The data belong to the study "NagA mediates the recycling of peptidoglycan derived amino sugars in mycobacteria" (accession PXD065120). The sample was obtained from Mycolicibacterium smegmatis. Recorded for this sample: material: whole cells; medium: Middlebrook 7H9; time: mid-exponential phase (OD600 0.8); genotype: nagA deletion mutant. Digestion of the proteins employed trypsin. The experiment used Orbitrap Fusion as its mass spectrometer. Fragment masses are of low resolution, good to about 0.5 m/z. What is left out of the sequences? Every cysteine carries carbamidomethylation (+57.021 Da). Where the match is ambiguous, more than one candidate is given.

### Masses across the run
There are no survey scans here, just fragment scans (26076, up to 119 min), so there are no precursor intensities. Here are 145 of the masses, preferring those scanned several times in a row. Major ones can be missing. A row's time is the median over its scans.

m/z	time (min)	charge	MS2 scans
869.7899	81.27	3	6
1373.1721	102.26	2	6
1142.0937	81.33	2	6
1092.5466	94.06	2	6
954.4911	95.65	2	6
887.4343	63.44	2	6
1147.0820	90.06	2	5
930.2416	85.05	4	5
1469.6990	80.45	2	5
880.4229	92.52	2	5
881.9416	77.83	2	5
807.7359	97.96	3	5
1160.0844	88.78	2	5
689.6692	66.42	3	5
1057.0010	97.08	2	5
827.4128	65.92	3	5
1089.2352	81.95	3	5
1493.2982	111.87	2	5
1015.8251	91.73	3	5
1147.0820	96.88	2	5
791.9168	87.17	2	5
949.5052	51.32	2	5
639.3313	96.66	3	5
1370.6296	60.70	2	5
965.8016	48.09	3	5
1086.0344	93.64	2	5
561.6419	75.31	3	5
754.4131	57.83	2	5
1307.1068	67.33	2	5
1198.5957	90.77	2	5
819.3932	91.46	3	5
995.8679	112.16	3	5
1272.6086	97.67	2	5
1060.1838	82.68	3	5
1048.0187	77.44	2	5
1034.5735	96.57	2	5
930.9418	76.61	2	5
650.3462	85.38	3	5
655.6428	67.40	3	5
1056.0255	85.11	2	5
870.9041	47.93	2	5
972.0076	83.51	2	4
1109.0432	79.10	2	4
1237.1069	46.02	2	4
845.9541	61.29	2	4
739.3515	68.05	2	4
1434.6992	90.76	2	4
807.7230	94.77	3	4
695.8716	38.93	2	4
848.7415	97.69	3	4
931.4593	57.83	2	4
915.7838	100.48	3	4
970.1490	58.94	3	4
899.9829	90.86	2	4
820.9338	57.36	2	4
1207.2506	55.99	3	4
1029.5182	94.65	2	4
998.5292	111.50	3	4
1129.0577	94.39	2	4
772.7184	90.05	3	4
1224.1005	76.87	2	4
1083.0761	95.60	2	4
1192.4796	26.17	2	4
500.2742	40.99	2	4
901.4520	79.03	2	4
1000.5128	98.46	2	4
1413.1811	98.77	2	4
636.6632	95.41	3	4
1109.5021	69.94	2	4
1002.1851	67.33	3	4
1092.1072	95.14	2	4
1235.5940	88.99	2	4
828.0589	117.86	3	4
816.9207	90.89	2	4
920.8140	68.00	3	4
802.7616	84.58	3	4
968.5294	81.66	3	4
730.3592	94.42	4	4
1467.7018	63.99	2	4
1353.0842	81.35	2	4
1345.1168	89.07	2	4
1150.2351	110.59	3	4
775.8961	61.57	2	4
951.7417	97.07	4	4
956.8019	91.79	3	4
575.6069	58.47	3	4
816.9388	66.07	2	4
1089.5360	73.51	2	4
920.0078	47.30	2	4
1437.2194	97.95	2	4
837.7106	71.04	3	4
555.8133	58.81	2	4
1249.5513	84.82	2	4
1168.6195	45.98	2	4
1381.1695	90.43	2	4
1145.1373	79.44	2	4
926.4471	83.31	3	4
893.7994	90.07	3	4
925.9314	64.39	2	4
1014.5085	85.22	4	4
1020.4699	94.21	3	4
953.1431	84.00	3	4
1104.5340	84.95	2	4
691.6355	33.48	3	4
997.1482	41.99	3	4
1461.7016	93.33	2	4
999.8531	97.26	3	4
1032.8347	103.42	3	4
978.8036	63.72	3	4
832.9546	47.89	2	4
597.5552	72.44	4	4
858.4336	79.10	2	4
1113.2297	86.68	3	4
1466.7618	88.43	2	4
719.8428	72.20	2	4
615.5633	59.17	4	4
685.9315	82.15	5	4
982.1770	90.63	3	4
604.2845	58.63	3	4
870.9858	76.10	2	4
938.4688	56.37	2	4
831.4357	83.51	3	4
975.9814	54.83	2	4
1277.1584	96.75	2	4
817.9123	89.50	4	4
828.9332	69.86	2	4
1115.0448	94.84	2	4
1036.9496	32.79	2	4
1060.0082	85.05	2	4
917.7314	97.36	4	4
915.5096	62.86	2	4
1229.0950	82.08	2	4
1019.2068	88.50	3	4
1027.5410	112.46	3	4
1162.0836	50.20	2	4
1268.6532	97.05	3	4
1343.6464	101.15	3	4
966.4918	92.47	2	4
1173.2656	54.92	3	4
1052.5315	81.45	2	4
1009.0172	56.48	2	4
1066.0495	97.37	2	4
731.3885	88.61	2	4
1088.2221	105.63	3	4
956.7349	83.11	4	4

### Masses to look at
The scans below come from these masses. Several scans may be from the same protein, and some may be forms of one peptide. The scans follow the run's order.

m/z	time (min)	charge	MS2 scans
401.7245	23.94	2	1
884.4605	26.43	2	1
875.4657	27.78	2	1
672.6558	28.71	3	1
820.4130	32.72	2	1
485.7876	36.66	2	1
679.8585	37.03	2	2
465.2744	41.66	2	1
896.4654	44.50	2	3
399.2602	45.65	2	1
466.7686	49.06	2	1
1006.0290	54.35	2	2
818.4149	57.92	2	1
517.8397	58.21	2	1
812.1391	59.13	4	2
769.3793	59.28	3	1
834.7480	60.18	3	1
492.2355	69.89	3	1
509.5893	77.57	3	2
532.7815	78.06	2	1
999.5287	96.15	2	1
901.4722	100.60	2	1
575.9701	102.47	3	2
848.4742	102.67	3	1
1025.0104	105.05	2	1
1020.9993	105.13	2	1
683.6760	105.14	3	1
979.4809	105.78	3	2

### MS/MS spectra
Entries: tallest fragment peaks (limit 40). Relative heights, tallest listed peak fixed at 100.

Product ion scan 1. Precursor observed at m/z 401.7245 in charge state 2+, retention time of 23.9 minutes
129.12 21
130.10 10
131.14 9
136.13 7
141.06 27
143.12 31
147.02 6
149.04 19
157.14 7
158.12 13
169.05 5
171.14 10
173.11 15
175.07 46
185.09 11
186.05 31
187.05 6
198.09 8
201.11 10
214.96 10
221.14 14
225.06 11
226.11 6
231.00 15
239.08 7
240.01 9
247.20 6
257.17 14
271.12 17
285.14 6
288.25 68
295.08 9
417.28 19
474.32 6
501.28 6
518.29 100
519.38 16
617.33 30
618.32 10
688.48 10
Candidate sequences:
* GGAVTEIR (confidence 99%)
Protein: MurNAc-LAA domain-containing protein (MSMEI_6744, I7FPF9)
Peak identities:
129.12 21 none
130.10 10 none
131.14 9 none
136.13 7 none
141.06 27 none
143.12 31 none
147.02 6 none
149.04 19 none
157.14 7 y1-H2O
158.12 13 a3 or y1-NH3
169.05 5 b3-NH3
171.14 10 none
173.11 15 none
175.07 46 y1
185.09 11 none
186.05 31 b3
187.05 6 none
198.09 8 none
201.11 10 none
214.96 10 none
221.14 14 none
225.06 11 none
226.11 6 none
231.00 15 none
239.08 7 none
240.01 9 none
247.20 6 none
257.17 14 a4
271.12 17 y2-NH3
285.14 6 b4
288.25 68 y2
295.08 9 none
417.28 19 y3
474.32 6 none
501.28 6 y4-NH3
518.29 100 y4
519.38 16 y4 iso1
617.33 30 y5
618.32 10 y5 iso1
688.48 10 y6

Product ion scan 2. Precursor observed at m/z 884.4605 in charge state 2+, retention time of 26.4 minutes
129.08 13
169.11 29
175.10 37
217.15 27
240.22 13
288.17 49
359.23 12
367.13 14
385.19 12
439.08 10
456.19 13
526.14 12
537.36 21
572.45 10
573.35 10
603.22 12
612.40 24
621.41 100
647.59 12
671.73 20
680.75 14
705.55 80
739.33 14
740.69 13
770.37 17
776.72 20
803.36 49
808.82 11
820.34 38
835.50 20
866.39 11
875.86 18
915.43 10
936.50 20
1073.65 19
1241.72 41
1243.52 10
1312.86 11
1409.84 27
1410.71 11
Candidate sequences:
* TDAAPAPAHTFSQGIRK (confidence 99%)
Protein: Endoribonuclease L-PSP, putative (MSMEG_3782, A0QYT8)
Peak identities:
129.08 13 y1-H2O
169.11 29 none
175.10 37 none
217.15 27 b2
240.22 13 none
288.17 49 b3
359.23 12 b4
367.13 14 none
385.19 12 none
439.08 10 none
456.19 13 b5
526.14 12 none
537.36 21 y9(2+)
572.45 10 none
573.35 10 none
603.22 12 none
612.40 24 y11-H2O(2+)
621.41 100 y11(2+)
647.59 12 none
671.73 20 none
680.75 14 none
705.55 80 y13(2+)
739.33 14 none
740.69 13 none
770.37 17 none
776.72 20 y15(2+)
803.36 49 none
808.82 11 none
820.34 38 none
835.50 20 y7
866.39 11 none
875.86 18 none
915.43 10 b10-H2O
936.50 20 y8
1073.65 19 y9
1241.72 41 y11
1243.52 10 none
1312.86 11 y12
1409.84 27 y13
1410.71 11 y13 iso1

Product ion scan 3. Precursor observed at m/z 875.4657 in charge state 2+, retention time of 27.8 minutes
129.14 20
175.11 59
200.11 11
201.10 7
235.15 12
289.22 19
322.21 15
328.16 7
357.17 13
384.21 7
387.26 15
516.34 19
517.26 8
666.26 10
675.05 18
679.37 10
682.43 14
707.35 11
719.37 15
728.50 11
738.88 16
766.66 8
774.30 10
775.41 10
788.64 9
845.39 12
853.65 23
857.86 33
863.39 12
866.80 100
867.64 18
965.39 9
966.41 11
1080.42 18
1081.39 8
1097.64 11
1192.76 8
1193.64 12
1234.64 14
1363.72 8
Candidate sequences:
* VTGGSPHAIREEELVR (confidence 99%)
Protein: MurNAc-LAA domain-containing protein (MSMEI_6744, I7FPF9)
Peak identities:
129.14 20 none
175.11 59 y1
200.11 11 none
201.10 7 none
235.15 12 none
289.22 19 none
322.21 15 none
328.16 7 none
357.17 13 none
384.21 7 b5-H2O
387.26 15 y3
516.34 19 y4
517.26 8 y4 iso1
666.26 10 none
675.05 18 y11(2+)
679.37 10 a8
682.43 14 b13(2+)
707.35 11 b8
719.37 15 none
728.50 11 none
738.88 16 b14(2+)
766.66 8 y14-H2O(2+)
774.30 10 y6
775.41 10 y14(2+)
788.64 9 b15(2+)
845.39 12 none
853.65 23 none
857.86 33 none
863.39 12 none
866.80 100 precursor-H2O(2+)
867.64 18 none
965.39 9 none
966.41 11 none
1080.42 18 none
1081.39 8 none
1097.64 11 y9-NH3
1192.76 8 none
1193.64 12 none
1234.64 14 b12
1363.72 8 b13

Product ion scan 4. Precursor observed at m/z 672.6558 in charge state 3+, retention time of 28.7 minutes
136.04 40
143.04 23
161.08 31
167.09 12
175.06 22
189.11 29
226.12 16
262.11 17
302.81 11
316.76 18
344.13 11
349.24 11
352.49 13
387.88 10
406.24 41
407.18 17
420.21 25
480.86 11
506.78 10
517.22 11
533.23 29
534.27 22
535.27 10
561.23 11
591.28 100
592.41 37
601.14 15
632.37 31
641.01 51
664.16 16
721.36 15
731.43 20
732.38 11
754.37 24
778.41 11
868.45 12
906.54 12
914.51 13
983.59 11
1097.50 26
Candidate sequences:
* STPQGHIVVGGDNYGQGSSR (confidence 99%)
Protein: Aconitate hydratase (MSMEI_1081, I7G321)
Peak identities:
136.04 40 imm. Y
143.04 23 none
161.08 31 a2
167.09 12 none
175.06 22 y1 or y3(2+)
189.11 29 b2
226.12 16 none
262.11 17 y2
302.81 11 none
316.76 18 none
344.13 11 none
349.24 11 y3
352.49 13 none
387.88 10 none
406.24 41 y4
407.18 17 none
420.21 25 none
480.86 11 none
506.78 10 none
517.22 11 y5-NH3 or b11(2+)
533.23 29 none
534.27 22 y5
535.27 10 y5 iso1
561.23 11 none
591.28 100 y6
592.41 37 y6 iso1
601.14 15 none
632.37 31 none
641.01 51 none
664.16 16 none
721.36 15 b7
731.43 20 none
732.38 11 none
754.37 24 y7
778.41 11 none
868.45 12 y8
906.54 12 none
914.51 13 y18(2+)
983.59 11 none
1097.50 26 y11

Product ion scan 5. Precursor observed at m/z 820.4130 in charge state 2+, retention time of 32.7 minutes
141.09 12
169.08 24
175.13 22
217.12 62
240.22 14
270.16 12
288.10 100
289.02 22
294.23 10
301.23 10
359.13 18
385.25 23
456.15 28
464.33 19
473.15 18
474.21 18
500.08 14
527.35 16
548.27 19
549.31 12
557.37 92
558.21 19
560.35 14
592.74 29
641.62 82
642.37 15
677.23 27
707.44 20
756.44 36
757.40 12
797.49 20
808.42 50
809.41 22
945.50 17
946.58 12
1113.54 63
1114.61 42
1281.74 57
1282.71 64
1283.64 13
Compared with scan 2, the neutral mass is about 128.10 Da lighter. The peaks in common include scan 2's b2, b4 and b5. Shifted by that mass, divided by the ion's charge: that scan's y7 to 707.44 (y6 here), y8 to 808.42 (y7 here), y9 to 945.50 (y8 here), y11 to 1113.54 (y10 here), y11(2+) to 557.37 (y10(2+) here).
Candidate sequences:
* TDAAPAPAHTFSQGIR (confidence 99%)
Protein: Endoribonuclease L-PSP, putative (MSMEG_3782, A0QYT8)
Peak identities:
141.09 12 none
169.08 24 none
175.13 22 y1
217.12 62 b2
240.22 14 none
270.16 12 y2-H2O or b3-H2O
288.10 100 b3 or y2
289.02 22 none
294.23 10 none
301.23 10 none
359.13 18 b4
385.25 23 none
456.15 28 b5
464.33 19 y8-H2O(2+)
473.15 18 y4 or y8(2+)
474.21 18 none
500.08 14 none
527.35 16 b6
548.27 19 y10-H2O(2+)
549.31 12 none
557.37 92 y10(2+)
558.21 19 none
560.35 14 y5
592.74 29 y11(2+)
641.62 82 y12(2+)
642.37 15 none
677.23 27 none
707.44 20 y6
756.44 36 none
757.40 12 none
797.49 20 none
808.42 50 y7
809.41 22 y7 iso1
945.50 17 y8
946.58 12 y8 iso1
1113.54 63 y10
1114.61 42 y10 iso1
1281.74 57 y12
1282.71 64 none
1283.64 13 none

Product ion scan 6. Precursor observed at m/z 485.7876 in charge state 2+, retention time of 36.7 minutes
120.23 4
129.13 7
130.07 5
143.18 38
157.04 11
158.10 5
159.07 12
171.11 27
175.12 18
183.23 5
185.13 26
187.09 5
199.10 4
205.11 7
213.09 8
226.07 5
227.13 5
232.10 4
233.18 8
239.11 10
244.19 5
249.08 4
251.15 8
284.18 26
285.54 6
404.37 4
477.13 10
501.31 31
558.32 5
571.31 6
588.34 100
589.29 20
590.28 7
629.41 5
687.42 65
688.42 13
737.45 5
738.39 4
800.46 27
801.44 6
Candidate sequences:
* GLLVSPQTR (confidence 99%)
Protein: MurNAc-LAA domain-containing protein (MSMEI_6744, I7FPF9)
Peak identities:
120.23 4 none
129.13 7 none
130.07 5 none
143.18 38 a2
157.04 11 y1-H2O
158.10 5 none
159.07 12 none
171.11 27 b2
175.12 18 y1
183.23 5 none
185.13 26 none
187.09 5 none
199.10 4 none
205.11 7 none
213.09 8 none
226.07 5 none
227.13 5 none
232.10 4 none
233.18 8 none
239.11 10 none
244.19 5 none
249.08 4 none
251.15 8 y4(2+)
284.18 26 b3
285.54 6 none
404.37 4 y3
477.13 10 precursor-H2O(2+)
501.31 31 y4
558.32 5 none
571.31 6 y5-NH3
588.34 100 y5
589.29 20 y5 iso1
590.28 7 none
629.41 5 none
687.42 65 y6
688.42 13 y6 iso1
737.45 5 none
738.39 4 none
800.46 27 y7
801.44 6 y7 iso1

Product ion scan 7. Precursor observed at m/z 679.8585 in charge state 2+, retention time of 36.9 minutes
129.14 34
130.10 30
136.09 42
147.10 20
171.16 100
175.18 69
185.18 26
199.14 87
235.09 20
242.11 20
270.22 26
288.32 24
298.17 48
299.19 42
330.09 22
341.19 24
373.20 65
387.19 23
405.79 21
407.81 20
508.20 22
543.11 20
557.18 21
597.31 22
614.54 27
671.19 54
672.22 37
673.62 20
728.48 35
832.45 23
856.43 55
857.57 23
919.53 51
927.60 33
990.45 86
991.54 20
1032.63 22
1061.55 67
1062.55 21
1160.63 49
Candidate sequences:
* VVVAASCGIEPTR (confidence 99%)
Protein: AMP-dependent synthetase and ligase (MSMEI_5255, I7FS83)
Peak identities:
129.14 34 none
130.10 30 none
136.09 42 none
147.10 20 none
171.16 100 a2
175.18 69 y1
185.18 26 none
199.14 87 b2
235.09 20 none
242.11 20 none
270.22 26 a3
288.32 24 none
298.17 48 b3
299.19 42 none
330.09 22 none
341.19 24 a4
373.20 65 y3
387.19 23 none
405.79 21 none
407.81 20 y7-H2O(2+)
508.20 22 none
543.11 20 none
557.18 21 none
597.31 22 y5-H2O
614.54 27 none
671.19 54 precursor-H2O(2+)
672.22 37 none
673.62 20 none
728.48 35 none
832.45 23 y7
856.43 55 none
857.57 23 none
919.53 51 y8
927.60 33 none
990.45 86 y9
991.54 20 y9 iso1
1032.63 22 none
1061.55 67 y10
1062.55 21 y10 iso1
1160.63 49 y11

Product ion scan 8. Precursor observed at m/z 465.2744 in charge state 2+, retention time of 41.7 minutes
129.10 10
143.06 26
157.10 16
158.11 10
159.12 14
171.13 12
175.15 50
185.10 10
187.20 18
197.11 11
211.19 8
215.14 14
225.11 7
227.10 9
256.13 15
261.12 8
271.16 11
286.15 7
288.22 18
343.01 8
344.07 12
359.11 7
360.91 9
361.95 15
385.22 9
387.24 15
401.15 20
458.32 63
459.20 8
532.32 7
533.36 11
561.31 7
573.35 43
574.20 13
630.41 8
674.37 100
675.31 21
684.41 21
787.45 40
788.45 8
Candidate sequences:
* AALTDAVIR (confidence 99%)
Protein: DUF3710 domain-containing protein (MSMEG_2766, A0QW09)
Peak identities:
129.10 10 none
143.06 26 b2
157.10 16 y1-H2O
158.11 10 none
159.12 14 none
171.13 12 none
175.15 50 y1
185.10 10 none
187.20 18 none
197.11 11 none
211.19 8 none
215.14 14 none
225.11 7 none
227.10 9 none
256.13 15 b3
261.12 8 none
271.16 11 y2-NH3
286.15 7 none
288.22 18 y2
343.01 8 none
344.07 12 none
359.11 7 none
360.91 9 none
361.95 15 none
385.22 9 none
387.24 15 y3
401.15 20 none
458.32 63 y4
459.20 8 y4 iso1
532.32 7 none
533.36 11 none
561.31 7 none
573.35 43 y5
574.20 13 y5 iso1
630.41 8 none
674.37 100 y6
675.31 21 y6 iso1
684.41 21 none
787.45 40 y7
788.45 8 y7 iso1

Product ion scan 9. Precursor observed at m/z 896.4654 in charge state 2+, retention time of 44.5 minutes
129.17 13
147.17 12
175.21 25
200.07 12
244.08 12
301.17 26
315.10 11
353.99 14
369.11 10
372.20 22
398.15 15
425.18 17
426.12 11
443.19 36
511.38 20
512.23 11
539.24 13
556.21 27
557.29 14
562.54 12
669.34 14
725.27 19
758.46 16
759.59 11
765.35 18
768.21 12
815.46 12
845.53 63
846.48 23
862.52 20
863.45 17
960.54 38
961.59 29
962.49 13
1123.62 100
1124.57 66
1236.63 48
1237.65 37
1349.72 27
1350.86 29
Candidate sequences:
* GDQAALIYDSPVTGTKR (confidence 99%)
Protein: AMP-dependent synthetase and ligase (MSMEI_5255, I7FS83)
Peak identities:
129.17 13 none
147.17 12 none
175.21 25 y1
200.07 12 none
244.08 12 none
301.17 26 b3
315.10 11 none
353.99 14 none
369.11 10 none
372.20 22 b4
398.15 15 none
425.18 17 b5-H2O
426.12 11 none
443.19 36 b5
511.38 20 none
512.23 11 none
539.24 13 b6-NH3
556.21 27 b6
557.29 14 none
562.54 12 y10(2+) or y5
669.34 14 b7
725.27 19 none
758.46 16 y7
759.59 11 none
765.35 18 none
768.21 12 none
815.46 12 b8-NH3
845.53 63 y8
846.48 23 y8 iso1
862.52 20 none
863.45 17 none
960.54 38 y9
961.59 29 y9 iso1
962.49 13 none
1123.62 100 y10
1124.57 66 y10 iso1
1236.63 48 y11
1237.65 37 y11 iso1
1349.72 27 y12
1350.86 29 y12 iso1

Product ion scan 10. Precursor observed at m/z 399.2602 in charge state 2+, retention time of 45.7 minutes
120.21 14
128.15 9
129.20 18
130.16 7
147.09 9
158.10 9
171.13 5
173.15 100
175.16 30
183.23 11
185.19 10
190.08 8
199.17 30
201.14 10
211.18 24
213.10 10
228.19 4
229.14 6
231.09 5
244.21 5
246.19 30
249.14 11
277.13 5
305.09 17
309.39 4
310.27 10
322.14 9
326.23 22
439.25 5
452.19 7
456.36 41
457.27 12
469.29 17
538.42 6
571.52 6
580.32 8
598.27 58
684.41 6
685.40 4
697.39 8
Candidate sequences:
* IIDPLVK (confidence 99%)
Protein: Isochorismatase hydrolase (MSMEI_4501, I7FHV7)
Peak identities:
120.21 14 none
128.15 9 none
129.20 18 y1-H2O
130.16 7 none
147.09 9 y1
158.10 9 none
171.13 5 none
173.15 100 none
175.16 30 none
183.23 11 none
185.19 10 none
190.08 8 none
199.17 30 a2
201.14 10 none
211.18 24 none
213.10 10 none
228.19 4 y2-H2O
229.14 6 none
231.09 5 none
244.21 5 none
246.19 30 y2
249.14 11 none
277.13 5 none
305.09 17 none
309.39 4 none
310.27 10 none
322.14 9 none
326.23 22 none
439.25 5 none
452.19 7 none
456.36 41 y4
457.27 12 y4 iso1
469.29 17 none
538.42 6 none
571.52 6 y5
580.32 8 none
598.27 58 none
684.41 6 y6
685.40 4 none
697.39 8 none

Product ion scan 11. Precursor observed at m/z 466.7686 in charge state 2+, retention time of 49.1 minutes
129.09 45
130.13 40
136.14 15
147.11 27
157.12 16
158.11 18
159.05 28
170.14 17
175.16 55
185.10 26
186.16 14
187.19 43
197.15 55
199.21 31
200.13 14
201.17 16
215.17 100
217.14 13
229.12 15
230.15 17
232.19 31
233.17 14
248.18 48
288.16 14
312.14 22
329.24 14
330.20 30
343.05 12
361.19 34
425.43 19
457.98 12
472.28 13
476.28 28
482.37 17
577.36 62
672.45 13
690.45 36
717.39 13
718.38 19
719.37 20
Candidate sequences:
* EILTDLTK (confidence 99%)
Protein: Aconitate hydratase (MSMEI_1081, I7G321)
Peak identities:
129.09 45 y1-H2O
130.13 40 none
136.14 15 none
147.11 27 y1
157.12 16 none
158.11 18 none
159.05 28 none
170.14 17 none
175.16 55 none
185.10 26 none
186.16 14 none
187.19 43 none
197.15 55 none
199.21 31 none
200.13 14 none
201.17 16 none
215.17 100 a2
217.14 13 none
229.12 15 none
230.15 17 none
232.19 31 none
233.17 14 none
248.18 48 y2
288.16 14 none
312.14 22 none
329.24 14 none
330.20 30 none
343.05 12 none
361.19 34 y3
425.43 19 none
457.98 12 precursor-H2O(2+)
472.28 13 none
476.28 28 y4
482.37 17 none
577.36 62 y5
672.45 13 y6-H2O
690.45 36 y6
717.39 13 none
718.38 19 none
719.37 20 none

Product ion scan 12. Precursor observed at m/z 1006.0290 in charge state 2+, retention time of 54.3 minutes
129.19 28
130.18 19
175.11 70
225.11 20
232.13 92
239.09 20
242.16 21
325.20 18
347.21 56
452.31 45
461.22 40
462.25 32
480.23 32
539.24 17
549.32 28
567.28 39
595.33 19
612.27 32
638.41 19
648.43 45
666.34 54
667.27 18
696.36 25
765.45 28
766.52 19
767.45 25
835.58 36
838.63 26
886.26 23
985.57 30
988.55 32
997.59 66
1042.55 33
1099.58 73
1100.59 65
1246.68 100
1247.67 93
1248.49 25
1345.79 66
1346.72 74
Candidate sequences:
* LGATHSVVFGGFAAHELAAR (confidence 99%)
Protein: AMP-dependent synthetase and ligase (MSMEI_5255, I7FS83)
Peak identities:
129.19 28 none
130.18 19 none
175.11 70 y1
225.11 20 b3-NH3
232.13 92 none
239.09 20 none
242.16 21 b3
325.20 18 b4-H2O
347.21 56 none
452.31 45 a5
461.22 40 none
462.25 32 none
480.23 32 b5
539.24 17 a6
549.32 28 b6-H2O
567.28 39 b6
595.33 19 none
612.27 32 none
638.41 19 a7
648.43 45 b7-H2O
666.34 54 b7
667.27 18 b7 iso1
696.36 25 y6
765.45 28 b8
766.52 19 none
767.45 25 y7
835.58 36 none
838.63 26 y8
886.26 23 none
985.57 30 y9
988.55 32 none
997.59 66 none
1042.55 33 y10
1099.58 73 y11
1100.59 65 none
1246.68 100 y12
1247.67 93 y12 iso1
1248.49 25 none
1345.79 66 y13
1346.72 74 none

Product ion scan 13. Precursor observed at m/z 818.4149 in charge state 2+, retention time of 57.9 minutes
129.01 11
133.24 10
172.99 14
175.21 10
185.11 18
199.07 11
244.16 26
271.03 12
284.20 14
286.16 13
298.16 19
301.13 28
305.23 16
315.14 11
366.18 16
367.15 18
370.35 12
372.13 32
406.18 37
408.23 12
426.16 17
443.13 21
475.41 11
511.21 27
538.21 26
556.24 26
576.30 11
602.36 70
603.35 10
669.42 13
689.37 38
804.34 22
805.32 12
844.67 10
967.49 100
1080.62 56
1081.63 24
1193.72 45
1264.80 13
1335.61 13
Against scan 9, the neutral mass is about 156.10 Da lighter. The peaks in common include that scan's b3, b4, b5, b6 and b7. Moved by the same mass: that scan's y7 to 602.36 (y6 here), y8 to 689.37 (y7 here), y9 to 804.34 (y8 here), y10 to 967.49 (y9 here), y11 to 1080.62 (y10 here).
Candidate sequences:
* GDQAALIYDSPVTGTK (confidence 99%)
Protein: AMP-dependent synthetase and ligase (MSMEI_5255, I7FS83)
Peak identities:
129.01 11 y1-H2O
133.24 10 none
172.99 14 b2
175.21 10 none
185.11 18 none
199.07 11 none
244.16 26 none
271.03 12 none
284.20 14 b3-NH3
286.16 13 none
298.16 19 none
301.13 28 b3
305.23 16 y3
315.14 11 none
366.18 16 none
367.15 18 none
370.35 12 none
372.13 32 b4
406.18 37 y4
408.23 12 none
426.16 17 b5-NH3
443.13 21 b5
475.41 11 y9-H2O(2+)
511.21 27 none
538.21 26 b6-H2O
556.24 26 b6
576.30 11 none
602.36 70 y6
603.35 10 y6 iso1
669.42 13 b7
689.37 38 y7
804.34 22 y8
805.32 12 y8 iso1
844.67 10 none
967.49 100 y9
1080.62 56 y10
1081.63 24 y10 iso1
1193.72 45 y11
1264.80 13 y12
1335.61 13 y13

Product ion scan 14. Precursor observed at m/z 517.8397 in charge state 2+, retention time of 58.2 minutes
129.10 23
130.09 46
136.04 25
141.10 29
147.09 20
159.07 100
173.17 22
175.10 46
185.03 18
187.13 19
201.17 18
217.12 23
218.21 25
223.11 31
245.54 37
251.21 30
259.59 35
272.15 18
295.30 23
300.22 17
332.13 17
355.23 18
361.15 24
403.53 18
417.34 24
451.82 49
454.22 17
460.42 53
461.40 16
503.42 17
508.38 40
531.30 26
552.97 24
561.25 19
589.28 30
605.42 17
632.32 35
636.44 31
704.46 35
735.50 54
Candidate sequences:
* HLGLLAVIAK (confidence 99%)
Protein: Aconitate hydratase (MSMEI_1081, I7G321)
Peak identities:
129.10 23 y1-H2O
130.09 46 none
136.04 25 none
141.10 29 none
147.09 20 y1
159.07 100 none
173.17 22 none
175.10 46 none
185.03 18 none
187.13 19 none
201.17 18 y2-NH3
217.12 23 none
218.21 25 y2
223.11 31 a2
245.54 37 none
251.21 30 b2
259.59 35 none
272.15 18 none
295.30 23 none
300.22 17 none
332.13 17 none
355.23 18 none
361.15 24 none
403.53 18 none
417.34 24 none
451.82 49 none
454.22 17 none
460.42 53 none
461.40 16 none
503.42 17 none
508.38 40 none
531.30 26 none
552.97 24 none
561.25 19 none
589.28 30 none
605.42 17 b6
632.32 35 none
636.44 31 none
704.46 35 b7
735.50 54 none

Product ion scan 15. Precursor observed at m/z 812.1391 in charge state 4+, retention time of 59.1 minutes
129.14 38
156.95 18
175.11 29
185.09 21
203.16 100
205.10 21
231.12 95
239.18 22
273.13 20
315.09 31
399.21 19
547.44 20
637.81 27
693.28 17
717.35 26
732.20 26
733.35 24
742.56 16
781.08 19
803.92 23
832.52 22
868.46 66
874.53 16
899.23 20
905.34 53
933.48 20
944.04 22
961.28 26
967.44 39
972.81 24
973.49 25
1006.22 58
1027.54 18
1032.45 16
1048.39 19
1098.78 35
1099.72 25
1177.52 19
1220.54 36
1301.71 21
Candidate sequences:
* TEVSVQYVDHNLLQTDEKNAEDHEYLR (confidence 99%)
Protein: Aconitate hydratase (MSMEI_1081, I7G321)
Peak identities:
129.14 38 none
156.95 18 none
175.11 29 y1
185.09 21 none
203.16 100 a2
205.10 21 none
231.12 95 b2
239.18 22 none
273.13 20 none
315.09 31 none
399.21 19 b4-H2O
547.44 20 none
637.81 27 y10(2+)
693.28 17 none
717.35 26 y5
732.20 26 none
733.35 24 none
742.56 16 y18(3+)
781.08 19 y19(3+)
803.92 23 none
832.52 22 y6
868.46 66 y21(3+)
874.53 16 y14(2+)
899.23 20 none
905.34 53 none
933.48 20 none
944.04 22 y23(3+)
961.28 26 y7
967.44 39 none
972.81 24 y24(3+)
973.49 25 none
1006.22 58 y25(3+)
1027.54 18 none
1032.45 16 y8
1048.39 19 none
1098.78 35 b19-H2O(2+)
1099.72 25 none
1177.52 19 none
1220.54 36 y20(2+)
1301.71 21 y21(2+)

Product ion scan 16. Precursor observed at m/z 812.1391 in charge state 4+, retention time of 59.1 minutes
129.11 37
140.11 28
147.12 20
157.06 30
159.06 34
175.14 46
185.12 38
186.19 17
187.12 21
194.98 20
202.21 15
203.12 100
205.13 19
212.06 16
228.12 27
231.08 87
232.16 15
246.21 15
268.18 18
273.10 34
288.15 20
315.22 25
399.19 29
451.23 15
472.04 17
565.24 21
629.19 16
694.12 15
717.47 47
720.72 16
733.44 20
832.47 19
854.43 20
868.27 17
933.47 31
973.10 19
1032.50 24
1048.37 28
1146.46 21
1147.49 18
Same precursor as scan 15 and at about the same time. The peaks in common include that scan's b2, y1, y5, y6, y8, y21(3+) and y24(3+).
Candidate sequences:
* TEVSVQYVDHNLLQTDEKNAEDHEYLR (confidence 90%)
Protein: Aconitate hydratase (MSMEI_1081, I7G321)
Peak identities:
129.11 37 none
140.11 28 none
147.12 20 none
157.06 30 y1-H2O
159.06 34 none
175.14 46 y1
185.12 38 none
186.19 17 none
187.12 21 none
194.98 20 none
202.21 15 none
203.12 100 a2
205.13 19 none
212.06 16 none
228.12 27 none
231.08 87 b2
232.16 15 none
246.21 15 none
268.18 18 none
273.10 34 none
288.15 20 y2
315.22 25 none
399.19 29 b4-H2O
451.23 15 y3
472.04 17 none
565.24 21 none
629.19 16 none
694.12 15 none
717.47 47 y5
720.72 16 none
733.44 20 none
832.47 19 y6
854.43 20 none
868.27 17 y21(3+)
933.47 31 none
973.10 19 y24(3+)
1032.50 24 y8
1048.37 28 none
1146.46 21 y9
1147.49 18 y9 iso1

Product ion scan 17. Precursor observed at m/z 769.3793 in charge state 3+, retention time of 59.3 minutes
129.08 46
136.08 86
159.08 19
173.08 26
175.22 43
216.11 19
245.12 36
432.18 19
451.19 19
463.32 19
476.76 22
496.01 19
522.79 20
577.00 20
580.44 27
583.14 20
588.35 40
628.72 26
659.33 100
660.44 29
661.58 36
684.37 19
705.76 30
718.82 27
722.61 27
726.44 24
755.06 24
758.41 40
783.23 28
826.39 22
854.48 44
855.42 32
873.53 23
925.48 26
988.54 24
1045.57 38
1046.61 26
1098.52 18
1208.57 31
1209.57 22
Candidate sequences:
* ILSHQFGAPM[Oxidation]YGDDVATLQAR (confidence 99%)
Protein: MurNAc-LAA domain-containing protein (MSMEI_6744, I7FPF9)
Peak identities:
129.08 46 none
136.08 86 imm. Y
159.08 19 none
173.08 26 none
175.22 43 y1
216.11 19 none
245.12 36 none
432.18 19 none
451.19 19 b4
463.32 19 none
476.76 22 none
496.01 19 none
522.79 20 none
577.00 20 none
580.44 27 none
583.14 20 none
588.35 40 y5
628.72 26 none
659.33 100 y6
660.44 29 y6 iso1
661.58 36 none
684.37 19 none
705.76 30 none
718.82 27 none
722.61 27 none
726.44 24 b6
755.06 24 none
758.41 40 y7
783.23 28 none
826.39 22 none
854.48 44 b8
855.42 32 none
873.53 23 y8
925.48 26 none
988.54 24 y9
1045.57 38 y10
1046.61 26 y10 iso1
1098.52 18 b10
1208.57 31 y11
1209.57 22 y11 iso1

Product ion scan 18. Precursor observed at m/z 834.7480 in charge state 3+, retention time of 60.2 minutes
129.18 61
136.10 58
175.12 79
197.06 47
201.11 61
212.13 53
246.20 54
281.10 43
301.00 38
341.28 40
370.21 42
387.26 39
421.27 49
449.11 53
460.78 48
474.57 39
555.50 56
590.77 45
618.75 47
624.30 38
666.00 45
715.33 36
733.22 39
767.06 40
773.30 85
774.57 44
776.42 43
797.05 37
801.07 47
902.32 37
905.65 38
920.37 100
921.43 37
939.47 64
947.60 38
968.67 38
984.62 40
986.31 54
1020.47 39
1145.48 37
Candidate sequences:
* HVIANM[Oxidation]GAELGATTTVFPSDEAVR (confidence 90%)
Protein: Aconitate hydratase (MSMEI_1081, I7G321)
Peak identities:
129.18 61 none
136.10 58 none
175.12 79 y1
197.06 47 none
201.11 61 none
212.13 53 none
246.20 54 none
281.10 43 none
301.00 38 none
341.28 40 none
370.21 42 b7(2+)
387.26 39 none
421.27 49 b4
449.11 53 none
460.78 48 y8(2+)
474.57 39 none
555.50 56 b11(2+)
590.77 45 b12(2+)
618.75 47 none
624.30 38 none
666.00 45 none
715.33 36 none
733.22 39 none
767.06 40 none
773.30 85 y7
774.57 44 none
776.42 43 none
797.05 37 none
801.07 47 none
902.32 37 none
905.65 38 none
920.37 100 y8
921.43 37 y8 iso1
939.47 64 b9
947.60 38 none
968.67 38 none
984.62 40 y19(2+)
986.31 54 none
1020.47 39 none
1145.48 37 none

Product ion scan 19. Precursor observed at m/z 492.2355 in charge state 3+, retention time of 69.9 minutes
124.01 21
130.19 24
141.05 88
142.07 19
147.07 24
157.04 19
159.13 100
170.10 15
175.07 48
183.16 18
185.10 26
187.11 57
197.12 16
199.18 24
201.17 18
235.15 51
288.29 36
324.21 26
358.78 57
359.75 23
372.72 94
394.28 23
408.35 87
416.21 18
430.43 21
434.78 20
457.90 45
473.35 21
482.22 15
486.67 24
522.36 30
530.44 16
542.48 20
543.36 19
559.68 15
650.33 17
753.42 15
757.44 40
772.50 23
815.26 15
Candidate sequences:
* DATSVSVQDGPWGR (confidence 90%)
Protein: DUF3710 domain-containing protein (MSMEG_2766, A0QW09)
Peak identities:
124.01 21 none
130.19 24 none
141.05 88 none
142.07 19 none
147.07 24 none
157.04 19 y1-H2O
159.13 100 imm. W
170.10 15 none
175.07 48 y1
183.16 18 none
185.10 26 none
187.11 57 b2
197.12 16 none
199.18 24 none
201.17 18 none
235.15 51 none
288.29 36 b3
324.21 26 none
358.78 57 none
359.75 23 none
372.72 94 none
394.28 23 none
408.35 87 y7(2+)
416.21 18 none
430.43 21 none
434.78 20 none
457.90 45 y8(2+)
473.35 21 none
482.22 15 none
486.67 24 none
522.36 30 none
530.44 16 none
542.48 20 none
543.36 19 none
559.68 15 none
650.33 17 none
753.42 15 none
757.44 40 none
772.50 23 none
815.26 15 y7

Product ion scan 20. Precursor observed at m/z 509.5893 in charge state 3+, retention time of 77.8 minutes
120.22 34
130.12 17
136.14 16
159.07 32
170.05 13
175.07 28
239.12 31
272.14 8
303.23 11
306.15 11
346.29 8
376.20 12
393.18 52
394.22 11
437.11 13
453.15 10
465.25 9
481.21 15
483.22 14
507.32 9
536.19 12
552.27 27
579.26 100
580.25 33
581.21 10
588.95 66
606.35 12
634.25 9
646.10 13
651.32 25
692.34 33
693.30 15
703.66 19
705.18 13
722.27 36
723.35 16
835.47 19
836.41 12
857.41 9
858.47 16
Candidate sequences:
* DNGGHAVALLWSMR (confidence 99%)
Protein: AMP-dependent synthetase and ligase (MSMEI_5255, I7FS83)
Peak identities:
120.22 34 none
130.12 17 none
136.14 16 none
159.07 32 imm. W
170.05 13 none
175.07 28 y1
239.12 31 none
272.14 8 none
303.23 11 none
306.15 11 y2
346.29 8 none
376.20 12 y3-NH3
393.18 52 y3
394.22 11 y3 iso1
437.11 13 none
453.15 10 a5
465.25 9 none
481.21 15 b5
483.22 14 none
507.32 9 none
536.19 12 none
552.27 27 b6
579.26 100 y4
580.25 33 y4 iso1
581.21 10 none
588.95 66 none
606.35 12 none
634.25 9 b7-NH3
646.10 13 none
651.32 25 b7
692.34 33 y5
693.30 15 y5 iso1
703.66 19 none
705.18 13 none
722.27 36 b8
723.35 16 b8 iso1
835.47 19 b9
836.41 12 b9 iso1
857.41 9 none
858.47 16 y7-H2O

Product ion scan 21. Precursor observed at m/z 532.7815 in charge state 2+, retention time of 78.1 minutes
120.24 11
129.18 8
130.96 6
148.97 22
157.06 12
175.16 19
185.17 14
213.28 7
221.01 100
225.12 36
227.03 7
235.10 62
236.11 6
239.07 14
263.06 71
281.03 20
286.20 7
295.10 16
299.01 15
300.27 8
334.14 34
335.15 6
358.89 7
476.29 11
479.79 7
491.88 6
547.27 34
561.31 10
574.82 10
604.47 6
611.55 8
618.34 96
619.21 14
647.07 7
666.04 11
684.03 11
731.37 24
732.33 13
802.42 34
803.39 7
Candidate sequences:
* DFAIAAAMVR (confidence 99%)
Protein: Aconitate hydratase (MSMEI_1081, I7G321)
Peak identities:
120.24 11 imm. F
129.18 8 none
130.96 6 none
148.97 22 none
157.06 12 y1-H2O
175.16 19 y1
185.17 14 none
213.28 7 none
221.01 100 none
225.12 36 none
227.03 7 none
235.10 62 a2
236.11 6 none
239.07 14 none
263.06 71 b2
281.03 20 none
286.20 7 none
295.10 16 none
299.01 15 none
300.27 8 none
334.14 34 b3
335.15 6 none
358.89 7 none
476.29 11 y4
479.79 7 none
491.88 6 none
547.27 34 y5
561.31 10 a6
574.82 10 none
604.47 6 none
611.55 8 none
618.34 96 y6
619.21 14 y6 iso1
647.07 7 none
666.04 11 none
684.03 11 none
731.37 24 y7
732.33 13 y7 iso1
802.42 34 y8
803.39 7 y8 iso1

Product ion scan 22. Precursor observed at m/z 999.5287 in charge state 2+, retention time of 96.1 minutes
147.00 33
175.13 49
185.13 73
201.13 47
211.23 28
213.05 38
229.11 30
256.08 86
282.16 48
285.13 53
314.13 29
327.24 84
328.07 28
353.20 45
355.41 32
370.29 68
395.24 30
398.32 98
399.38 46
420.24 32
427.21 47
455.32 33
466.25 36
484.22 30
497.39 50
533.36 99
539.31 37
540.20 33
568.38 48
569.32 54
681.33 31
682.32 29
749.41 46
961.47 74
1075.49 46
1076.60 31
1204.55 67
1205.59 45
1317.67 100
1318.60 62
Candidate sequences:
* AALAALGLIENPDTDLSTGR (confidence 99%)
Protein: MurNAc-LAA domain-containing protein (MSMEI_6744, I7FPF9)
Peak identities:
147.00 33 none
175.13 49 y1
185.13 73 none
201.13 47 none
211.23 28 none
213.05 38 none
229.11 30 none
256.08 86 b3
282.16 48 none
285.13 53 none
314.13 29 none
327.24 84 b4
328.07 28 none
353.20 45 none
355.41 32 none
370.29 68 a5
395.24 30 none
398.32 98 b5
399.38 46 none
420.24 32 y4
427.21 47 none
455.32 33 none
466.25 36 none
484.22 30 none
497.39 50 none
533.36 99 y5
539.31 37 none
540.20 33 none
568.38 48 b7
569.32 54 none
681.33 31 b8
682.32 29 none
749.41 46 y7
961.47 74 y9
1075.49 46 y10
1076.60 31 y10 iso1
1204.55 67 y11
1205.59 45 y11 iso1
1317.67 100 y12
1318.60 62 y12 iso1

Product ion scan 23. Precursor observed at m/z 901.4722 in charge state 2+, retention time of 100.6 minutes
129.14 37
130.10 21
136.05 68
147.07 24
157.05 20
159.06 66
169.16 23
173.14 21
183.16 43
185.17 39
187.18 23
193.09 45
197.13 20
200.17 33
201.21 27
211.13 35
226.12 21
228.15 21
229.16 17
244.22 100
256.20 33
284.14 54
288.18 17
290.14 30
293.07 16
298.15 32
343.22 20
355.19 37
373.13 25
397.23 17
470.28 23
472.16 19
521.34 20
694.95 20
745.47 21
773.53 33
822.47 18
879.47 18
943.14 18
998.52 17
Candidate sequences:
* LPWADGTVVYELDVPK (confidence 90%)
Protein: Putative S-adenosyl-L-methionine-dependent methyltransferase MSMEG_0614/MSMEI_0598 (MSMEG_0614, A0QQ37)
Peak identities:
129.14 37 y1-H2O
130.10 21 none
136.05 68 imm. Y
147.07 24 y1
157.05 20 none
159.06 66 imm. W
169.16 23 none
173.14 21 none
183.16 43 a2
185.17 39 none
187.18 23 none
193.09 45 b2-H2O
197.13 20 none
200.17 33 none
201.21 27 none
211.13 35 b2
226.12 21 y2-H2O
228.15 21 none
229.16 17 none
244.22 100 y2
256.20 33 none
284.14 54 none
288.18 17 none
290.14 30 none
293.07 16 none
298.15 32 none
343.22 20 y3
355.19 37 none
373.13 25 none
397.23 17 b3
470.28 23 none
472.16 19 none
521.34 20 none
694.95 20 none
745.47 21 none
773.53 33 none
822.47 18 b8-H2O
879.47 18 none
943.14 18 none
998.52 17 none

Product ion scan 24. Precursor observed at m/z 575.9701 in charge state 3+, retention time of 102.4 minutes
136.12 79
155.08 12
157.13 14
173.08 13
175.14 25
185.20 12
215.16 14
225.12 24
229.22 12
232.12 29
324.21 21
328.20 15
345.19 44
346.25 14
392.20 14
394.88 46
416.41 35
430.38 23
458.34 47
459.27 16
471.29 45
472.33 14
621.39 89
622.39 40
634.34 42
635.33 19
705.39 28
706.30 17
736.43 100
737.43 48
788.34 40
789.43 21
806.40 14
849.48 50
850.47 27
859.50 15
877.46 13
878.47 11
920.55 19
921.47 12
Candidate sequences:
* HSVFYATALDYLLGR (confidence 99%)
Protein: Isochorismatase hydrolase (MSMEI_4501, I7FHV7)
Peak identities:
136.12 79 imm. Y
155.08 12 none
157.13 14 y1-H2O
173.08 13 y3(2+)
175.14 25 y1
185.20 12 none
215.16 14 y2-NH3
225.12 24 b2
229.22 12 none
232.12 29 y2
324.21 21 b3
328.20 15 y3-NH3
345.19 44 y3
346.25 14 none
392.20 14 none
394.88 46 b7-H2O(2+)
416.41 35 none
430.38 23 b8-H2O(2+)
458.34 47 y4
459.27 16 y4 iso1
471.29 45 b4
472.33 14 b4 iso1
621.39 89 y5
622.39 40 y5 iso1
634.34 42 b5
635.33 19 b5 iso1
705.39 28 b6
706.30 17 b6 iso1
736.43 100 y6
737.43 48 y6 iso1
788.34 40 none
789.43 21 none
806.40 14 b7
849.48 50 y7
850.47 27 y7 iso1
859.50 15 none
877.46 13 b8
878.47 11 none
920.55 19 y8
921.47 12 y8 iso1

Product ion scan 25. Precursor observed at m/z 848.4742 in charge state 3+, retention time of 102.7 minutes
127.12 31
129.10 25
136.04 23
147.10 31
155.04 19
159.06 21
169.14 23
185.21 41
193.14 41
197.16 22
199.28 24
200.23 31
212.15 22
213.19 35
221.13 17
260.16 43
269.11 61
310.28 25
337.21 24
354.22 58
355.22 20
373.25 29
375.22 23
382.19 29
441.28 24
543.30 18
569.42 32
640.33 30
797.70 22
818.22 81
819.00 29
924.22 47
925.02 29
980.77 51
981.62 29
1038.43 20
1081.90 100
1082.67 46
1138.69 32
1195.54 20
Candidate sequences:
* GPNISDLPDLRPLGDTIEAPVLLK (confidence 99%)
Protein: Aconitate hydratase (MSMEI_1081, I7G321)
Peak identities:
127.12 31 a2
129.10 25 y1-H2O
136.04 23 none
147.10 31 y1
155.04 19 b2
159.06 21 none
169.14 23 none
185.21 41 none
193.14 41 none
197.16 22 none
199.28 24 none
200.23 31 none
212.15 22 none
213.19 35 none
221.13 17 none
260.16 43 y2
269.11 61 b3
310.28 25 none
337.21 24 none
354.22 58 a4
355.22 20 none
373.25 29 y3
375.22 23 none
382.19 29 b4
441.28 24 none
543.30 18 none
569.42 32 y5
640.33 30 y6
797.70 22 none
818.22 81 y15(2+)
819.00 29 none
924.22 47 y17(2+)
925.02 29 none
980.77 51 y18(2+)
981.62 29 none
1038.43 20 y19(2+)
1081.90 100 y20(2+)
1082.67 46 none
1138.69 32 none
1195.54 20 y22(2+)

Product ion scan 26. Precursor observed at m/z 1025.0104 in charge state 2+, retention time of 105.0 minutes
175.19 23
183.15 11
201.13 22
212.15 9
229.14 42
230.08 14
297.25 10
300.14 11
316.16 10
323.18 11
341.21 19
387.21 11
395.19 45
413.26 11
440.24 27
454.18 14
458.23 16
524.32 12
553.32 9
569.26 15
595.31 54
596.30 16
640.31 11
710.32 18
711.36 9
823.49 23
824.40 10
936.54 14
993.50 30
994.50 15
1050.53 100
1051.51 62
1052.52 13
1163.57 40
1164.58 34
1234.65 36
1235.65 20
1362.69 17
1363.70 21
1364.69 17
Candidate sequences:
* VEAGTLDEALGGLLDAEGYR (confidence 99%)
Protein: Glycine cleavage system H protein (gcvH, A0QYG3)
Peak identities:
175.19 23 y1
183.15 11 none
201.13 22 a2
212.15 9 none
229.14 42 b2
230.08 14 none
297.25 10 none
300.14 11 b3
316.16 10 none
323.18 11 none
341.21 19 none
387.21 11 none
395.19 45 y3
413.26 11 none
440.24 27 b5-H2O
454.18 14 none
458.23 16 b5
524.32 12 y4
553.32 9 b6-H2O
569.26 15 none
595.31 54 y5
596.30 16 y5 iso1
640.31 11 none
710.32 18 y6
711.36 9 y6 iso1
823.49 23 y7
824.40 10 y7 iso1
936.54 14 y8
993.50 30 y9
994.50 15 y9 iso1
1050.53 100 y10
1051.51 62 y10 iso1
1052.52 13 none
1163.57 40 y11
1164.58 34 y11 iso1
1234.65 36 y12
1235.65 20 y12 iso1
1362.69 17 none
1363.70 21 y13
1364.69 17 y13 iso1

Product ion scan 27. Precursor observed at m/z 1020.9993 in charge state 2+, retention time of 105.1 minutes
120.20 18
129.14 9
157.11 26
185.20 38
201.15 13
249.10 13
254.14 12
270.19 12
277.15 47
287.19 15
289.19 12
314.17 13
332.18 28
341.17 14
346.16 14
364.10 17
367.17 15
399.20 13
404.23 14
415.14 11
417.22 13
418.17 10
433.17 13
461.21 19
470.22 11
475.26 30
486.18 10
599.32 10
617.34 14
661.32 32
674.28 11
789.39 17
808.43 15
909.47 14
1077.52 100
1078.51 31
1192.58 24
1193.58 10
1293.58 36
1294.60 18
Candidate sequences:
* ALFESSITDPATFWADAAK (confidence 99%)
Protein: AMP-dependent synthetase and ligase (MSMEI_5255, I7FS83)
Peak identities:
120.20 18 imm. F
129.14 9 y1-H2O
157.11 26 a2
185.20 38 b2
201.15 13 y2-NH3
249.10 13 none
254.14 12 none
270.19 12 none
277.15 47 none
287.19 15 none
289.19 12 y3
314.17 13 b3-H2O
332.18 28 b3
341.17 14 none
346.16 14 none
364.10 17 none
367.17 15 none
399.20 13 none
404.23 14 y4
415.14 11 none
417.22 13 none
418.17 10 none
433.17 13 a4
461.21 19 b4
470.22 11 none
475.26 30 y5
486.18 10 none
599.32 10 none
617.34 14 b6-H2O
661.32 32 y6
674.28 11 none
789.39 17 none
808.43 15 y7
909.47 14 y8
1077.52 100 y10
1078.51 31 y10 iso1
1192.58 24 y11
1193.58 10 y11 iso1
1293.58 36 y12
1294.60 18 y12 iso1

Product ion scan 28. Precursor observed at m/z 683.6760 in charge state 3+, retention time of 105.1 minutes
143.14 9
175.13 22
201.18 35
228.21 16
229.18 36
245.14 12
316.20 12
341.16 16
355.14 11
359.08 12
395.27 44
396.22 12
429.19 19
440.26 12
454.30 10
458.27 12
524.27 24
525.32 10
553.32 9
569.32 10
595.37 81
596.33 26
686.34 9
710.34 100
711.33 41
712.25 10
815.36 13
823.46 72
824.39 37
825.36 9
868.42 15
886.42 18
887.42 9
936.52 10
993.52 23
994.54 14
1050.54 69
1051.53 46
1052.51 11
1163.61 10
Same neutral mass as scan 26, at another charge and at about the same time. Recurring here: that scan's y4, y5, y6, y7, y8, y9, y10 and y11.
Candidate sequences:
* VEAGTLDEALGGLLDAEGYR (confidence 99%)
Protein: Glycine cleavage system H protein (gcvH, A0QYG3)
Peak identities:
143.14 9 none
175.13 22 y1
201.18 35 a2
228.21 16 none
229.18 36 b2
245.14 12 none
316.20 12 none
341.16 16 none
355.14 11 none
359.08 12 none
395.27 44 y3
396.22 12 y3 iso1
429.19 19 none
440.26 12 b5-H2O
454.30 10 none
458.27 12 b5
524.27 24 y4
525.32 10 y4 iso1
553.32 9 b6-H2O
569.32 10 none
595.37 81 y5
596.33 26 y5 iso1
686.34 9 b7
710.34 100 y6
711.33 41 y6 iso1
712.25 10 none
815.36 13 b8
823.46 72 y7
824.39 37 y7 iso1
825.36 9 none
868.42 15 b9-H2O
886.42 18 b9
887.42 9 b9 iso1
936.52 10 y8
993.52 23 y9
994.54 14 y9 iso1
1050.54 69 y10
1051.53 46 y10 iso1
1052.51 11 none
1163.61 10 y11

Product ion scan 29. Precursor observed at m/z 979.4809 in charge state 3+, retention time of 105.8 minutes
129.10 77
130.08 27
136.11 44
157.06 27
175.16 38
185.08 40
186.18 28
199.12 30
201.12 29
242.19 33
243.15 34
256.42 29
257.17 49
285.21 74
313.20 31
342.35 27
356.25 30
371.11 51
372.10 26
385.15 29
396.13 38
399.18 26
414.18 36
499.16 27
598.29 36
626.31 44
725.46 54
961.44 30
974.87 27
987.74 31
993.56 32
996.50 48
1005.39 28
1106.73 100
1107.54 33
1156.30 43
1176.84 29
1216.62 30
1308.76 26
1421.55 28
Candidate sequences:
* HFELVVPSDAVAHIDAELGDAALEMMR (confidence 90%)
Protein: Isochorismatase hydrolase (MSMEI_4501, I7FHV7)
Peak identities:
129.10 77 none
130.08 27 none
136.11 44 none
157.06 27 y1-H2O
175.16 38 y1
185.08 40 none
186.18 28 none
199.12 30 none
201.12 29 none
242.19 33 none
243.15 34 none
256.42 29 none
257.17 49 a2
285.21 74 b2
313.20 31 none
342.35 27 none
356.25 30 none
371.11 51 none
372.10 26 none
385.15 29 none
396.13 38 b3-H2O
399.18 26 none
414.18 36 b3
499.16 27 none
598.29 36 b11(2+) or a5
626.31 44 b5
725.46 54 b6
961.44 30 none
974.87 27 none
987.74 31 none
993.56 32 y9
996.50 48 none
1005.39 28 y19-H2O(2+)
1106.73 100 y10 or y21(2+)
1107.54 33 none
1156.30 43 y22(2+)
1176.84 29 b11-H2O or b23-H2O(2+)
1216.62 30 none
1308.76 26 none
1421.55 28 y13

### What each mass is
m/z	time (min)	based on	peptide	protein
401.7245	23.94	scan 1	GGAVTEIR	MurNAc-LAA domain-containing protein (I7FPF9)
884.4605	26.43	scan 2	TDAAPAPAHTFSQGIRK	Endoribonuclease L-PSP, putative (A0QYT8)
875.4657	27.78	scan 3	VTGGSPHAIREEELVR	MurNAc-LAA domain-containing protein (I7FPF9)
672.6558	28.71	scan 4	STPQGHIVVGGDNYGQGSSR	Aconitate hydratase (I7G321)
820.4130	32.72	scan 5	TDAAPAPAHTFSQGIR	Endoribonuclease L-PSP, putative (A0QYT8)
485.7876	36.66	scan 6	GLLVSPQTR	MurNAc-LAA domain-containing protein (I7FPF9)
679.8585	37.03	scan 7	VVVAASCGIEPTR	AMP-dependent synthetase and ligase (I7FS83)
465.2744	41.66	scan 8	AALTDAVIR	DUF3710 domain-containing protein (A0QW09)
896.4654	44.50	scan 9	GDQAALIYDSPVTGTKR	AMP-dependent synthetase and ligase (I7FS83)
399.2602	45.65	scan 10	IIDPLVK	Isochorismatase hydrolase (I7FHV7)
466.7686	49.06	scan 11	EILTDLTK	Aconitate hydratase (I7G321)
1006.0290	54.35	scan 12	LGATHSVVFGGFAAHELAAR	AMP-dependent synthetase and ligase (I7FS83)
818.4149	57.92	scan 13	GDQAALIYDSPVTGTK	AMP-dependent synthetase and ligase (I7FS83)
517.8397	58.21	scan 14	HLGLLAVIAK	Aconitate hydratase (I7G321)
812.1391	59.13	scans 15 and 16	TEVSVQYVDHNLLQTDEKNAEDHEYLR	Aconitate hydratase (I7G321)
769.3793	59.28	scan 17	ILSHQFGAPM[Oxidation]YGDDVATLQAR	MurNAc-LAA domain-containing protein (I7FPF9)
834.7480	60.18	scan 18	HVIANM[Oxidation]GAELGATTTVFPSDEAVR	Aconitate hydratase (I7G321)
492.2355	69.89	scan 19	DATSVSVQDGPWGR	DUF3710 domain-containing protein (A0QW09)
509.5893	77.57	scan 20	DNGGHAVALLWSMR	AMP-dependent synthetase and ligase (I7FS83)
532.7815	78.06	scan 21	DFAIAAAMVR	Aconitate hydratase (I7G321)
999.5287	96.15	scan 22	AALAALGLIENPDTDLSTGR	MurNAc-LAA domain-containing protein (I7FPF9)
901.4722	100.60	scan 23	LPWADGTVVYELDVPK	MSMEG_0614
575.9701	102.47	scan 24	HSVFYATALDYLLGR	Isochorismatase hydrolase (I7FHV7)
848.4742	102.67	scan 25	GPNISDLPDLRPLGDTIEAPVLLK	Aconitate hydratase (I7G321)
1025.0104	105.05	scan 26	VEAGTLDEALGGLLDAEGYR	gcvH
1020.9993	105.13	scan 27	ALFESSITDPATFWADAAK	AMP-dependent synthetase and ligase (I7FS83)
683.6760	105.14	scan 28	VEAGTLDEALGGLLDAEGYR	gcvH
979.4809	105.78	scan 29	HFELVVPSDAVAHIDAELGDAALEMMR	Isochorismatase hydrolase (I7FHV7)

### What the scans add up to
- Scans 1, 3, 6, 17 and 22: 5 peptides of MurNAc-LAA domain-containing protein (MSMEI_6744, I7FPF9). These scans cover residues 20-47, 96-116, 169-184 and 352-360 of its 406 residues.
- Scans 2 and 5: 2 peptides of Endoribonuclease L-PSP, putative (MSMEG_3782, A0QYT8). These scans cover residues 9-25 of its 135 residues.
- Scans 4, 11, 14, 15, 16, 18, 21 and 25: 7 peptides of Aconitate hydratase (MSMEI_1081, I7G321). These scans cover residues 56-82, 208-231, 304-313, 331-338, 456-479, 524-543 and 552-561 of its 654 residues.
- Scans 7, 9, 12, 13, 20 and 27: 6 peptides of AMP-dependent synthetase and ligase (MSMEI_5255, I7FS83). These scans cover residues 6-24, 67-83, 132-151, 159-171 and 252-265 of its 623 residues.
- Scans 8 and 19: 2 peptides of DUF3710 domain-containing protein (MSMEG_2766, A0QW09). These scans cover residues 124-137 and 180-188 of its 264 residues.
- Scans 10, 24 and 29: 3 peptides of Isochorismatase hydrolase (MSMEI_4501, I7FHV7). These scans cover residues 30-36, 96-110 and 138-164 of its 179 residues.